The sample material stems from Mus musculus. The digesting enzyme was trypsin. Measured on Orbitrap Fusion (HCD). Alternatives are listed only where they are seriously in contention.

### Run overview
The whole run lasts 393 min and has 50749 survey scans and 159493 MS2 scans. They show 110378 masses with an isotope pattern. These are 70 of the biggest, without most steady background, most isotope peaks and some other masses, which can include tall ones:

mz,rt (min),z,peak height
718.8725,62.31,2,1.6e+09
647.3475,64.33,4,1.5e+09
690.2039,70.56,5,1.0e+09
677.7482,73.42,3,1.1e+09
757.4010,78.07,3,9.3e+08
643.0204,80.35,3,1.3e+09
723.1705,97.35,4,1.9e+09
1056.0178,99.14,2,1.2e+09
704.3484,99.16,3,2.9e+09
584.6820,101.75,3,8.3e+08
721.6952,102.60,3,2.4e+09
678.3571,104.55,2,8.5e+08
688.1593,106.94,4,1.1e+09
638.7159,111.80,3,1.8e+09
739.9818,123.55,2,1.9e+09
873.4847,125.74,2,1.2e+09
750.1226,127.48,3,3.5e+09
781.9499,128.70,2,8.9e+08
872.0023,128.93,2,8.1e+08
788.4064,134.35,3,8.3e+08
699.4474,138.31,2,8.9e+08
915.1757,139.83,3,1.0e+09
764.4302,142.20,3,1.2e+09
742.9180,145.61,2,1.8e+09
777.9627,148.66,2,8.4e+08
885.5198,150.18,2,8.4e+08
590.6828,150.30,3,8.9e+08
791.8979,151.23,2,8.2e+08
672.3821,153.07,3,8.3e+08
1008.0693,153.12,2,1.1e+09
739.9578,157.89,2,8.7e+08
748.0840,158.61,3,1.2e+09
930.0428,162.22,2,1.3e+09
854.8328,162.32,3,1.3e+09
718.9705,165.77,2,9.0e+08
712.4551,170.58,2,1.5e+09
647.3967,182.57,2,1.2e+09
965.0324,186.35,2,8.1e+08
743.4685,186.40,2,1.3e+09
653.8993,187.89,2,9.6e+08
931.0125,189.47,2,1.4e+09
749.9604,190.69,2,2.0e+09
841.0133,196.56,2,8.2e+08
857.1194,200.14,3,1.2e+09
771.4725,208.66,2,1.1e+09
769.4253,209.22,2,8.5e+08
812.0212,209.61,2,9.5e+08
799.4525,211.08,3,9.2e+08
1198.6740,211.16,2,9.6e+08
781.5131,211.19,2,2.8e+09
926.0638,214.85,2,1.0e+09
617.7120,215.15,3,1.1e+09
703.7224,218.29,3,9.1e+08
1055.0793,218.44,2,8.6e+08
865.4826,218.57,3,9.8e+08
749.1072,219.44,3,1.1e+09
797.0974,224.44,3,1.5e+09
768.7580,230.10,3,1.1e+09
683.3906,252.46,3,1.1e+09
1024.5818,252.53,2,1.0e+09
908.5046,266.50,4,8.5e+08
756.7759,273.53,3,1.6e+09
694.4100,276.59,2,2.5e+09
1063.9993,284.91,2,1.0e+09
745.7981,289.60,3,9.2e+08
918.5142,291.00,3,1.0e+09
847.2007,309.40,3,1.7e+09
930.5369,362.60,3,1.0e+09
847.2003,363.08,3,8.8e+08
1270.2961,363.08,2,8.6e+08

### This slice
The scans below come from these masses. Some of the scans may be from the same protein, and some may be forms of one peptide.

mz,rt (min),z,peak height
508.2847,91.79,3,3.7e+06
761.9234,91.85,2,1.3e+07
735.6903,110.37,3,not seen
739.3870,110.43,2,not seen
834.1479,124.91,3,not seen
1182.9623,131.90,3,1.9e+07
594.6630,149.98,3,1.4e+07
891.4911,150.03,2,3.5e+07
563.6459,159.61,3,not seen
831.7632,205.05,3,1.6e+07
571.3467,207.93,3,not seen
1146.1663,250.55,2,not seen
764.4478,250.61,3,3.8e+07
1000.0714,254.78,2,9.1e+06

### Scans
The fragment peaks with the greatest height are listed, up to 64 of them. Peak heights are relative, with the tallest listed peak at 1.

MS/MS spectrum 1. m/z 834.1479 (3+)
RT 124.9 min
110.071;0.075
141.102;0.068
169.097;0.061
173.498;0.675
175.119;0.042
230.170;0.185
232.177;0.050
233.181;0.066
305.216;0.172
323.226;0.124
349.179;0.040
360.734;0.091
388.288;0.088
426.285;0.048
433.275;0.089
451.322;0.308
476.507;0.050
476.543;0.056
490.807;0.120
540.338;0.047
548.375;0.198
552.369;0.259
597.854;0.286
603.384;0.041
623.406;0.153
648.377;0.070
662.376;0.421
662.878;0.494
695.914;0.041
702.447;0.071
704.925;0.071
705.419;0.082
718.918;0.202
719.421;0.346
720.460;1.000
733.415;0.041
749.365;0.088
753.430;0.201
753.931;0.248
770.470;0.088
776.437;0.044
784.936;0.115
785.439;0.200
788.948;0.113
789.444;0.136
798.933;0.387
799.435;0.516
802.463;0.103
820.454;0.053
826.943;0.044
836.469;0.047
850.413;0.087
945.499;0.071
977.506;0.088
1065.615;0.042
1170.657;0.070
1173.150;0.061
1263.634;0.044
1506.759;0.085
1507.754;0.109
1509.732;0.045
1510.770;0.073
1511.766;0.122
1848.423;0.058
Possible sequences:
1. (tmtpro)-K(tmtpro)NEVDEIC(cam)ALPATK(tmtpro) [near certain, 99%]
Assignments: 305.216 (intact tag), 360.734 (y4(2+)), 426.285 (b2(2+)), 451.322 (y1), 490.807 (b3(2+)), 540.338 (b4(2+)), 552.369 (y2), 597.854 (b5(2+)), 623.406 (y3), 662.376 (b6(2+)), 662.878 (b6(2+) 13C), 702.447 (y4-H2O), 718.918 (b7(2+)), 719.421 (b7(2+) 13C), 720.460 (y4), 798.933 (b8(2+)), 799.435 (b8(2+) 13C)

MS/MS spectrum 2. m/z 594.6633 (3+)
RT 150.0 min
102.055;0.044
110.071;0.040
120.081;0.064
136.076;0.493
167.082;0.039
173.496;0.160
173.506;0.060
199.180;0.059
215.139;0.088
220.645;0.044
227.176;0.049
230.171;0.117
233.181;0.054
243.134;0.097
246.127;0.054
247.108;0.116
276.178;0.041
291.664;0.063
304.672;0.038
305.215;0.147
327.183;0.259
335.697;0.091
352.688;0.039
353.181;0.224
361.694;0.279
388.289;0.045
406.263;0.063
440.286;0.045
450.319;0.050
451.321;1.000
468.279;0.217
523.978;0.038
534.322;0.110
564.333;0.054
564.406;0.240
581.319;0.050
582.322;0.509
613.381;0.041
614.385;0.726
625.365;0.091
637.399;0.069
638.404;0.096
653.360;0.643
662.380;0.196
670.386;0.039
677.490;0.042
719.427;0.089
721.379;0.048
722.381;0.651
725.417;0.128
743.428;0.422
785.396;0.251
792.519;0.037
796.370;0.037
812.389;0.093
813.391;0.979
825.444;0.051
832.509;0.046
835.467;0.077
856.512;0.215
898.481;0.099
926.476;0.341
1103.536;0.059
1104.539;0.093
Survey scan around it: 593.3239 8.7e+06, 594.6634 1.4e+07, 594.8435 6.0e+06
Possible sequences:
1. (tmtpro)-YNAC(cam)ILEYK(tmtpro) [near certain, 99%]
Assignments: 102.055 (immonium E), 136.076 (immonium Y), 199.180 (int. IL-CO), 215.139 (int. LE-CO), 227.176 (int. IL), 243.134 (int. LE), 305.215 (intact tag), 440.286 (a1), 451.321 (y1), 468.279 (b1), 582.322 (b2), 614.385 (y2), 625.365 (a3), 653.360 (b3), 725.417 (y3-H2O), 743.428 (y3), 785.396 (a4), 796.370 (b4-NH3), 813.391 (b4), 856.512 (y4), 898.481 (a5), 926.476 (b5)

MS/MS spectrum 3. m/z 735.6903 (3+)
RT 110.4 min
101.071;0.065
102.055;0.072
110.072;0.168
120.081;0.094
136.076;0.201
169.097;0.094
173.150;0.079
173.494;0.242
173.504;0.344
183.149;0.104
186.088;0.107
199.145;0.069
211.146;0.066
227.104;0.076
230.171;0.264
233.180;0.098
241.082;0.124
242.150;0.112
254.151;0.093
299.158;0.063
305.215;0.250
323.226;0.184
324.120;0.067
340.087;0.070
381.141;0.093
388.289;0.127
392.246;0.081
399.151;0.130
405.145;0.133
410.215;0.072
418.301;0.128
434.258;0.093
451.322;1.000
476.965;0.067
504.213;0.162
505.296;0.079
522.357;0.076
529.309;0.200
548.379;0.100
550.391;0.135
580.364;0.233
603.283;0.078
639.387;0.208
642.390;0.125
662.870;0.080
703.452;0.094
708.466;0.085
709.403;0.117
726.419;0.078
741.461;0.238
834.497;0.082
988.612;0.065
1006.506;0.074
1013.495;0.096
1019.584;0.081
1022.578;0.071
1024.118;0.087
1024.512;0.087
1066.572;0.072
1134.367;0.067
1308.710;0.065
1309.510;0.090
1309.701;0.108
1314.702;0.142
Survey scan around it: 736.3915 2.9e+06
Possible sequences:
1. M(ox)QEVVANLQYDDGSGMK(tmtpro) [very likely, 85%]
2. another sequence or form [long shot, 15%]
Assignments: 101.071 (immonium Q), 102.055 (immonium E), 136.076 (immonium Y), 305.215 (intact tag), 405.145 (b3), 451.322 (y1), 504.213 (b4), 603.283 (b5), 639.387 (y3), 726.419 (y4), 1013.495 (y7)

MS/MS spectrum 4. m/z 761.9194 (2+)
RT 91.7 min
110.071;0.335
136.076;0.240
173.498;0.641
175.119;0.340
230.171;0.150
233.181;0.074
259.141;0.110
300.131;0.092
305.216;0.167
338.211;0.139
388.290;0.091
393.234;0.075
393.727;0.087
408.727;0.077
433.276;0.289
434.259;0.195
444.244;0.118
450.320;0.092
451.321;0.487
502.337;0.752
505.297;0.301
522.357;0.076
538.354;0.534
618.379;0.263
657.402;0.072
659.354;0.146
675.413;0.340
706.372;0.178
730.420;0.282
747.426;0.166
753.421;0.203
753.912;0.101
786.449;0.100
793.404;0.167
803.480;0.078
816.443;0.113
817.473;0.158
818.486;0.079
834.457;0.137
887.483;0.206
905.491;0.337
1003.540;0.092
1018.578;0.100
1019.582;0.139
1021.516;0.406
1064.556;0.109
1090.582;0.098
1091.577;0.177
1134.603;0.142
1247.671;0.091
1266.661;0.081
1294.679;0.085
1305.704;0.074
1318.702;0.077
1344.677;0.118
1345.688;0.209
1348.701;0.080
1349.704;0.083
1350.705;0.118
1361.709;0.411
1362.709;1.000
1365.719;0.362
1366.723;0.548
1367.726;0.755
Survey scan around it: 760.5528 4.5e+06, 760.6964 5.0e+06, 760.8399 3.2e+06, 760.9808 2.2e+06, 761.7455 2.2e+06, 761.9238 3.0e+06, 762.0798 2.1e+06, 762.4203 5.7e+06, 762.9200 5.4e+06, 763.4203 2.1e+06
Possible sequences:
1. (tmtpro)-QSGESIDIITR [very likely, 90%]
Assignments: 175.119 (y1), 259.141 (y2-NH3), 305.216 (intact tag), 433.276 (b1), 502.337 (y4), 706.372 (b4), 753.421 (precursor-NH3(2+)), 793.404 (b5), 817.473 (y7), 1003.540 (y9), 1021.516 (b7), 1090.582 (y10), 1134.603 (b8), 1247.671 (b9)
Likely co-fragmented peptide: (tmtpro)-EAIESAIGGNAYQHSK(tmtpro)/3 at m/z 761.75, with 451.321 (y1), 505.297 (b2), 538.354 (y2), 618.379 (b3), 675.413 (y3), 747.426 (b4), 834.457 (b5), 905.491 (b6), 1018.578 (b7)

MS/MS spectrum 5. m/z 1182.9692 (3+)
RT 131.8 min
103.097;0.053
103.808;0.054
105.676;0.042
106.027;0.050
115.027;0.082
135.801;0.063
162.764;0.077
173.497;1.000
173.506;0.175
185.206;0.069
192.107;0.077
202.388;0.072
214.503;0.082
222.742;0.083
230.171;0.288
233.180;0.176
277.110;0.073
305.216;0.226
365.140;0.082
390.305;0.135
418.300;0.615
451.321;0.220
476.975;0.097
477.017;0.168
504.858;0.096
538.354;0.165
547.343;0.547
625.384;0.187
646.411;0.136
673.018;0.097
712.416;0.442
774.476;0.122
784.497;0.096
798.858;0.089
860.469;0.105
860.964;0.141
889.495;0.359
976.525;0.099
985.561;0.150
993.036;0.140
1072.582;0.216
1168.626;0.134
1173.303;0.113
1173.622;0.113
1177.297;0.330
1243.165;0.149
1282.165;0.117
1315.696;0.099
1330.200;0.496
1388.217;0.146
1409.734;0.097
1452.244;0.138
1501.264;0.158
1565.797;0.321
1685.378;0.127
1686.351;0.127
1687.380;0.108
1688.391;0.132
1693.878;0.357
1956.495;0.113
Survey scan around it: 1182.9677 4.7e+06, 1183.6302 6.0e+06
Possible sequences:
1. (tmtpro)-IEVQDSSGGTTALRPSASTQALSSSVSSSK(tmtpro) [very likely, 90%]
Assignments: 305.216 (intact tag), 390.305 (a1), 418.300 (b1), 451.321 (y1), 538.354 (y2), 547.343 (b2), 625.384 (y3), 646.411 (b3), 712.416 (y4), 774.476 (b4), 860.469 (b14(2+)), 860.964 (b14(2+) 13C), 889.495 (b5), 976.525 (b6), 985.561 (y7), 1072.582 (y8), 1168.626 (y9-NH3), 1177.297 (precursor-NH3(3+)), 1409.734 (b26-NH3(2+))

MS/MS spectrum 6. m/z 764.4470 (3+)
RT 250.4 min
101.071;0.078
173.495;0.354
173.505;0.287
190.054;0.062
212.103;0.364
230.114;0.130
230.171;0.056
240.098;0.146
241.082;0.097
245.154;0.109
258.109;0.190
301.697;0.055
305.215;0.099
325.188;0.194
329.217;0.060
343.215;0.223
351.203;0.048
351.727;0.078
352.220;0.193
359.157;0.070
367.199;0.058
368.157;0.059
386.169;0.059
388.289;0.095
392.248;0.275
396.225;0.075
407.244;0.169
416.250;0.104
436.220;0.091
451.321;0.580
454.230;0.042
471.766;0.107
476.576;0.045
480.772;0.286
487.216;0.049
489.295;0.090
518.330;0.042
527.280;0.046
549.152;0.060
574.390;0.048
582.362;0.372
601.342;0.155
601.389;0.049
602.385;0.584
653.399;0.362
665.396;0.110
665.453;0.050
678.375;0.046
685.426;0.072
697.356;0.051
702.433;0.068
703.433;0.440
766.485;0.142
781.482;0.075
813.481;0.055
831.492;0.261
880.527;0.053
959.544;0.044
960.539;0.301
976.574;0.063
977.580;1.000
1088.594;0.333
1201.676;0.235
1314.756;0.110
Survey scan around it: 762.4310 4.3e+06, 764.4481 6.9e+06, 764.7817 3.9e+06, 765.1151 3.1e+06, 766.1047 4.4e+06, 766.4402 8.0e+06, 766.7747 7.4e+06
Possible sequences:
1. (tmtpro)-SPLTQEQLIPNLAMK(tmtpro) [near certain, 99%]
Assignments: 101.071 (immonium Q), 212.103 (int. PN), 230.114 (int. TQ), 240.098 (int. QE-H2O), 258.109 (int. QE), 305.215 (intact tag), 325.188 (int. IPN), 359.157 (int. TQE), 368.157 (int. QEQ-H2O), 386.169 (int. QEQ), 392.248 (b1), 396.225 (int. PNLA), 451.321 (y1), 487.216 (int. TQEQ), 574.390 (a3), 582.362 (y2), 602.385 (b3), 653.399 (y3), 685.426 (b4-H2O), 697.356 (int. PLTQEQ), 703.433 (b4), 766.485 (y4), 813.481 (b5-H2O), 831.492 (b5), 880.527 (y5), 960.539 (b6), 977.580 (y6), 1088.594 (b7), 1201.676 (b8), 1314.756 (b9)

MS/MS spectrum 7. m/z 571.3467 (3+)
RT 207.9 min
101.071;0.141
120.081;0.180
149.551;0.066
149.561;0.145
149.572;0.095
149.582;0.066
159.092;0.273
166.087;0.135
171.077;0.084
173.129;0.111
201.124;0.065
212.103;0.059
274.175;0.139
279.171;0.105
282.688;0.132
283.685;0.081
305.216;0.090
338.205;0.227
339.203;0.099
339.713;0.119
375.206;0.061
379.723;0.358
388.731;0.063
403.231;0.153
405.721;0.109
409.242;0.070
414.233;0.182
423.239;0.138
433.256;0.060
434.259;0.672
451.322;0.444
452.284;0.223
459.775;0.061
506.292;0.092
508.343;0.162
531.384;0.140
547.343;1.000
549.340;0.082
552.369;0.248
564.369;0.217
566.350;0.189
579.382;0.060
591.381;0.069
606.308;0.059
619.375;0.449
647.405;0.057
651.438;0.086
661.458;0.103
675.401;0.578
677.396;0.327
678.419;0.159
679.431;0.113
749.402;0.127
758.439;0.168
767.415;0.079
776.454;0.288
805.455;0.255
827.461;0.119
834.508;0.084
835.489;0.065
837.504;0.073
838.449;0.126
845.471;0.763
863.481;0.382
Possible sequences:
1. (tmtpro)-FPQVVSALDK(tmtpro) [near certain, 99%]
Assignments: 101.071 (immonium Q), 120.081 (immonium F), 305.216 (intact tag), 451.322 (y1), 452.284 (b1), 549.340 (b2), 566.350 (y2), 677.396 (b3), 679.431 (y3), 837.504 (y5)

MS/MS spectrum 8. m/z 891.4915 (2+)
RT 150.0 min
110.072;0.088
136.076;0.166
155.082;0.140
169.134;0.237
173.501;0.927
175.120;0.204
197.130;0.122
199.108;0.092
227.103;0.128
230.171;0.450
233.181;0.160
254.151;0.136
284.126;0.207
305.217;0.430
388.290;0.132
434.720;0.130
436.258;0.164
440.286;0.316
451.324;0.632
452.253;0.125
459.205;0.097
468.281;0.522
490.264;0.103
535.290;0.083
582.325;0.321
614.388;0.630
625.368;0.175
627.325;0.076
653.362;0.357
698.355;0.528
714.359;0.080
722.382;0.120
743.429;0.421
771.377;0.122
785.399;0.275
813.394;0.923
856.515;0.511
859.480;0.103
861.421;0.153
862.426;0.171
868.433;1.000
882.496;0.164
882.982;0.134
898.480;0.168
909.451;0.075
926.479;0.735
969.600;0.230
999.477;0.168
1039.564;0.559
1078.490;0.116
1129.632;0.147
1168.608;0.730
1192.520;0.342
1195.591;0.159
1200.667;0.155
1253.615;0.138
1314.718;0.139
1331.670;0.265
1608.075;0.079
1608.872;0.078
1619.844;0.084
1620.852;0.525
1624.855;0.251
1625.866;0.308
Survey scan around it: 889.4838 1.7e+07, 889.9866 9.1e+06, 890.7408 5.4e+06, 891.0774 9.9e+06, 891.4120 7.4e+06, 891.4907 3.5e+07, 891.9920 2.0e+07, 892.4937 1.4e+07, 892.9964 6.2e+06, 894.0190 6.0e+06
Same neutral mass as scan 2, in a different charge state and at about the same time. Recurring here: that scan's b2, b3, b4, b5, y1, y2, y3 and y4.
Possible sequences:
1. (tmtpro)-YNAC(cam)ILEYK(tmtpro) [near certain, 99%]
Assignments: 136.076 (immonium Y), 305.217 (intact tag), 440.286 (a1), 451.324 (y1), 459.205 (int. NAC(cam)I), 468.281 (b1), 582.325 (b2), 614.388 (y2), 625.368 (a3), 653.362 (b3), 743.429 (y3), 785.399 (a4), 813.394 (b4), 856.515 (y4), 882.496 (precursor-H2O(2+)), 882.982 (precursor-NH3(2+)), 898.480 (a5), 909.451 (b5-NH3), 926.479 (b5), 969.600 (y5), 1039.564 (b6), 1129.632 (y6), 1168.608 (b7), 1200.667 (y7), 1314.718 (y8), 1331.670 (b8)

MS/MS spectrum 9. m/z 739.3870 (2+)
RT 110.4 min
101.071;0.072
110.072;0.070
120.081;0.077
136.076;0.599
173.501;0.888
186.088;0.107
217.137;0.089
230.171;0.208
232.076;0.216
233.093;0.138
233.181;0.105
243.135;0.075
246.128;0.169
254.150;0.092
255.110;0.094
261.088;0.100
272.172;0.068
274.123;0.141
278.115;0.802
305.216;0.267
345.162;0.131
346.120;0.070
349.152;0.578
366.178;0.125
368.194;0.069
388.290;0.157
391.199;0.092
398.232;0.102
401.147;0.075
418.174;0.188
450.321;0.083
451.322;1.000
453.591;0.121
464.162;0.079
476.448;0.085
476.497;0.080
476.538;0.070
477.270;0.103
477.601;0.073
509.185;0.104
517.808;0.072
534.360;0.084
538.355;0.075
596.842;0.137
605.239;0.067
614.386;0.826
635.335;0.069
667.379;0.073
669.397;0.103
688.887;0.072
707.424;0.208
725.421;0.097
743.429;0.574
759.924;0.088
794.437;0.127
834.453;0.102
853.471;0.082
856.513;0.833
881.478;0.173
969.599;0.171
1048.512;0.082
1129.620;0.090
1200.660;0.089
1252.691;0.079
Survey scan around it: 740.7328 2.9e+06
Compared with scan 2, this peptide measures about 304.21 Da lighter. Recurring here: that scan's y1, y2, y3 and y4. Moved by the same mass: scan 2's b2 to 278.115, b3 to 349.152, b4 to 509.185.
Possible sequences:
1. YNAC(cam)ILEYK(tmtpro) [near certain, 99%]
Assignments: 136.076 (immonium Y), 186.088 (int. NA), 232.076 (int. AC(cam)), 243.135 (int. LE), 246.128 (int. C(cam)I-CO), 261.088 (b2-NH3), 274.123 (int. C(cam)I), 278.115 (b2), 305.216 (intact tag), 345.162 (int. AC(cam)I), 346.120 (int. NAC(cam)), 349.152 (b3), 451.322 (y1), 509.185 (b4), 605.239 (b5-NH3), 614.386 (y2), 725.421 (y3-H2O), 743.429 (y3), 856.513 (y4), 969.599 (y5), 1129.620 (y6), 1200.660 (y7)

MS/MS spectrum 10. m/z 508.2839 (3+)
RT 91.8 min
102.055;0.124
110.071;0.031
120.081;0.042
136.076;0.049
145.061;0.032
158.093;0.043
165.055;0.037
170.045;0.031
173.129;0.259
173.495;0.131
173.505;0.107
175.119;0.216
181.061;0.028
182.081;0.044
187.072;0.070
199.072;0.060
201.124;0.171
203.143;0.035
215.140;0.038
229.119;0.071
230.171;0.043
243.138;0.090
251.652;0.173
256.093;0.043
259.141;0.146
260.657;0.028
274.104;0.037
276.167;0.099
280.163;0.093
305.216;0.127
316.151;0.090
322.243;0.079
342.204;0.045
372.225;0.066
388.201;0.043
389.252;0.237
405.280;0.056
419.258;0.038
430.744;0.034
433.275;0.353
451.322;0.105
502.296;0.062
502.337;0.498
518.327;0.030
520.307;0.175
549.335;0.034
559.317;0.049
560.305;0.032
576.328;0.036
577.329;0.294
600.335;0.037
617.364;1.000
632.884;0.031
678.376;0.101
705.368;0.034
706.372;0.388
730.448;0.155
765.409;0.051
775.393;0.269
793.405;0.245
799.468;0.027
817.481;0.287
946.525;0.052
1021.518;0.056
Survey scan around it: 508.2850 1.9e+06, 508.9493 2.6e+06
The same neutral mass as scan 4, in a different charge state and at about the same time. Shared peaks include that scan's b1, b4, b5, b7, y1, y4 and y7.
Possible sequences:
1. (tmtpro)-QSGESIDIITR [near certain, 99%]
Assignments: 102.055 (immonium E), 145.061 (int. SG), 158.093 (y1-NH3), 173.129 (int. SI-CO), 175.119 (y1), 187.072 (int. GE), 201.124 (int. SI), 215.140 (int. IT), 229.119 (int. ID), 256.093 (int. SGE-H2O), 259.141 (y2-NH3), 274.104 (int. SGE), 276.167 (y2), 305.216 (intact tag), 316.151 (int. SID), 342.204 (int. IDI), 372.225 (y3-NH3), 389.252 (y3), 405.280 (a1), 433.275 (b1), 502.296 (b2-H2O), 502.337 (y4), 520.307 (b2), 549.335 (a3), 559.317 (b3-H2O), 560.305 (b3-NH3), 577.329 (b3), 600.335 (y5-NH3), 617.364 (y5), 678.376 (a4), 706.372 (b4), 730.448 (y6), 765.409 (a5), 775.393 (b5-H2O), 793.405 (b5), 799.468 (y7-H2O), 817.481 (y7), 946.525 (y8), 1021.518 (b7)

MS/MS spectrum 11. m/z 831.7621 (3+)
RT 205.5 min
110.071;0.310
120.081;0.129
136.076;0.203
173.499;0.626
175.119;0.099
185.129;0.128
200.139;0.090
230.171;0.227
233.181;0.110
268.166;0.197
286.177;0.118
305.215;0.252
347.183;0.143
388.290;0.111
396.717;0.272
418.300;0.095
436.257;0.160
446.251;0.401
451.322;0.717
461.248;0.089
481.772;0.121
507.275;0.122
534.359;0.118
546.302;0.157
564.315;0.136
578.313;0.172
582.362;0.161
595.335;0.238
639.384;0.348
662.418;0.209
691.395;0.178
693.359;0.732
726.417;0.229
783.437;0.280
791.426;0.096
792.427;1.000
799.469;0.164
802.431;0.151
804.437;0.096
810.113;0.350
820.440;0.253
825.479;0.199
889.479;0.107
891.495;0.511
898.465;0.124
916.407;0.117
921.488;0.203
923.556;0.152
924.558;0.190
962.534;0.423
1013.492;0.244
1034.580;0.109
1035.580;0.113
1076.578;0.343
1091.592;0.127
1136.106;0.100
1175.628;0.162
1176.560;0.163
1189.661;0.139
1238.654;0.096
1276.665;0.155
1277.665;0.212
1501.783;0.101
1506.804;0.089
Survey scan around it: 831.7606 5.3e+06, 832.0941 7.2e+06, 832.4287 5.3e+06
Compared with scan 3, this peptide measures about 288.22 Da heavier. The peaks in common include that scan's y1, y3, y4 and y7. Shifted by that mass: that scan's b3 to 693.359, b4 to 792.427, b5 to 891.495.
Possible sequences:
1. (tmtpro)-MQEVVANLQYDDGSGMK(tmtpro) [near certain, 99%]
Assignments: 136.076 (immonium Y), 305.215 (intact tag), 436.257 (b1), 451.322 (y1), 546.302 (b2-H2O), 564.315 (b2), 582.362 (y2), 639.384 (y3), 693.359 (b3), 726.417 (y4), 783.437 (y5), 792.427 (b4), 891.495 (b5), 898.465 (y6), 962.534 (b6), 1013.492 (y7), 1076.578 (b7), 1176.560 (y8), 1189.661 (b8)
Likely co-fragmented peptide: (tmtpro)-SDALETLGFLNHYQM(ox)K(tmtpro)/3 at m/z 831.11, with 507.275 (b2), 578.313 (b3), 691.395 (b4), 820.440 (b5), 889.479 (y4), 921.488 (b6), 1091.592 (b8)

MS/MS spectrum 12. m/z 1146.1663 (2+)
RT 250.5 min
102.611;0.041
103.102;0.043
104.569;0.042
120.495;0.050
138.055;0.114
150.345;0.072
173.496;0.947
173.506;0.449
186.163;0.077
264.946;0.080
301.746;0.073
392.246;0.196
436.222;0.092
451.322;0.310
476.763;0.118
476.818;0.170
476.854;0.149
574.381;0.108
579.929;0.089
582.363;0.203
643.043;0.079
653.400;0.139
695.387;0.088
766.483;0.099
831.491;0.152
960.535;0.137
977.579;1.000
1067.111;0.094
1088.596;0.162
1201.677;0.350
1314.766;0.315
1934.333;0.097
The same neutral mass as scan 6, at another charge and at about the same time. The peaks in common include that scan's b7, b8, b9, y1, y2, y3, y4 and y6.
Possible sequences:
1. (tmtpro)-SPLTQEQLIPNLAMK(tmtpro) [near certain, 99%]
Assignments: 392.246 (b1), 451.322 (y1), 582.363 (y2), 653.400 (y3), 766.483 (y4), 831.491 (b5), 960.535 (b6), 977.579 (y6), 1088.596 (b7), 1201.677 (b8), 1314.766 (b9)

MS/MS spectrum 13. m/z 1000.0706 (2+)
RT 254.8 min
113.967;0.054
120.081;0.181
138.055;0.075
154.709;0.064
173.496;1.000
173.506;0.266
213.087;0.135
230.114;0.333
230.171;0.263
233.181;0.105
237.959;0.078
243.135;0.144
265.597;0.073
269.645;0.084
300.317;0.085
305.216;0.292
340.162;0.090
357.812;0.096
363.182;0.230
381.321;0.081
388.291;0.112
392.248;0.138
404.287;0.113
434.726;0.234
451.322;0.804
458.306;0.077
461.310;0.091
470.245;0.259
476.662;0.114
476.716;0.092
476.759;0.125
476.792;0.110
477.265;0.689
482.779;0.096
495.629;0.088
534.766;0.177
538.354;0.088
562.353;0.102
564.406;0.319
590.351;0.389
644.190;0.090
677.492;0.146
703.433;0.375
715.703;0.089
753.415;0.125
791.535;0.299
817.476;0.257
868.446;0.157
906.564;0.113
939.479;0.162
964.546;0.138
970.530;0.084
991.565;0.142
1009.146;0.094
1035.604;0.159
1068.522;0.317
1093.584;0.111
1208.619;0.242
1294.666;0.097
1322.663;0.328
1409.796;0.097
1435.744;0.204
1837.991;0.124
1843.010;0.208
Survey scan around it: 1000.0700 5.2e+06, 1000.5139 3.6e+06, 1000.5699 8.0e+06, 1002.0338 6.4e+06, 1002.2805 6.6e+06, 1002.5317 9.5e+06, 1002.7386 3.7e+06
Possible sequences:
1. (tmtpro)-VGNADVPDYSLLK(tmtpro) [toss-up, 55%]
2. another sequence or form [toss-up, 45%]
Assignments: 305.216 (intact tag), 404.287 (b1), 451.322 (y1), 461.310 (b2), 564.406 (y2), 677.492 (y3), 991.565 (precursor-NH3(2+)), 1294.666 (a10), 1322.663 (b10), 1435.744 (b11)

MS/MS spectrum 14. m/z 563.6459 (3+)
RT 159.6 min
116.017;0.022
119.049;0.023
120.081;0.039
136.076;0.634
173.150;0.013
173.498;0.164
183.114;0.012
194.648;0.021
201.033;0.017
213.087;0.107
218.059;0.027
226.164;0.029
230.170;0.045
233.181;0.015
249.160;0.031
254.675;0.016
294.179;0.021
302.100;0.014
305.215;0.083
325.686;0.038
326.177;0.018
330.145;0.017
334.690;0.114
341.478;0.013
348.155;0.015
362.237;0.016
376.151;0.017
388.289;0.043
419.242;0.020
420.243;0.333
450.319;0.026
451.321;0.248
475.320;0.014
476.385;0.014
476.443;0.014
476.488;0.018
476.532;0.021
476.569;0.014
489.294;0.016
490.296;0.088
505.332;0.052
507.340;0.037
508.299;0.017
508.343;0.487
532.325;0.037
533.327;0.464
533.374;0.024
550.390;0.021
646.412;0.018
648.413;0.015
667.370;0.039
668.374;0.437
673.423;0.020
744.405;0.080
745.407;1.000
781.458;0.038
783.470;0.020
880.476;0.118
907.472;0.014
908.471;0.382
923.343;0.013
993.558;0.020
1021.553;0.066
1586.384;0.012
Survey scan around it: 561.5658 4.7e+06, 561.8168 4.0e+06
Possible sequences:
1. (tmtpro)-DIPDYLC(cam)GK(tmtpro) [near certain, 99%]
Assignments: 136.076 (immonium Y), 213.087 (int. PD), 218.059 (int. C(cam)G), 226.164 (y1(2+)), 254.675 (y2(2+)), 305.215 (intact tag), 326.177 (y3-NH3(2+)), 334.690 (y3(2+)), 376.151 (int. PDY), 420.243 (b1), 451.321 (y1), 505.332 (a2), 508.343 (y2), 533.327 (b2), 668.374 (y3), 745.407 (b4), 781.458 (y4), 880.476 (a5), 908.471 (b5), 993.558 (a6), 1021.553 (b6)

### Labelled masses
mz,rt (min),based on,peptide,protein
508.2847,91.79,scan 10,(tmtpro)-QSGESIDIITR,Ddb1
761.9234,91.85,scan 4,(tmtpro)-QSGESIDIITR,Ddb1
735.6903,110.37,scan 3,M(ox)QEVVANLQYDDGSGMK(tmtpro),Ddb1
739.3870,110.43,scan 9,YNAC(cam)ILEYK(tmtpro),Ddb1
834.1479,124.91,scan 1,(tmtpro)-K(tmtpro)NEVDEIC(cam)ALPATK(tmtpro),Hcfc2
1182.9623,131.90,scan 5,(tmtpro)-IEVQDSSGGTTALRPSASTQALSSSVSSSK(tmtpro),Ddb1
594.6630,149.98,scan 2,(tmtpro)-YNAC(cam)ILEYK(tmtpro),Ddb1
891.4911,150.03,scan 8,(tmtpro)-YNAC(cam)ILEYK(tmtpro),Ddb1
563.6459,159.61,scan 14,(tmtpro)-DIPDYLC(cam)GK(tmtpro),Stub1
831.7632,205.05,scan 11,(tmtpro)-MQEVVANLQYDDGSGMK(tmtpro),Ddb1
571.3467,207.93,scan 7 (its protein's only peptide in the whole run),(tmtpro)-FPQVVSALDK(tmtpro),Ephb4 (rests on one peptide)
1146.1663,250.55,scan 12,(tmtpro)-SPLTQEQLIPNLAMK(tmtpro),Stub1
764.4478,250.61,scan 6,(tmtpro)-SPLTQEQLIPNLAMK(tmtpro),Stub1
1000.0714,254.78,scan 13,(tmtpro)-VGNADVPDYSLLK(tmtpro) (uncertain),"Hcfc2, if the peptide is right"

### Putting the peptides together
- Scans 2, 3, 4, 5, 8, 9, 10 and 11: 4 peptides of DNA damage-binding protein 1 (Ddb1, Q3U1J4). These scans cover residues 84-103, 740-769 and 1105-1121 of its 1140 residues.
- Scans 6, 12 and 14: 2 peptides of E3 ubiquitin-protein ligase CHIP (Stub1, Q9WUD1). These scans cover residues 227-235 and 274-288 of its 304 residues.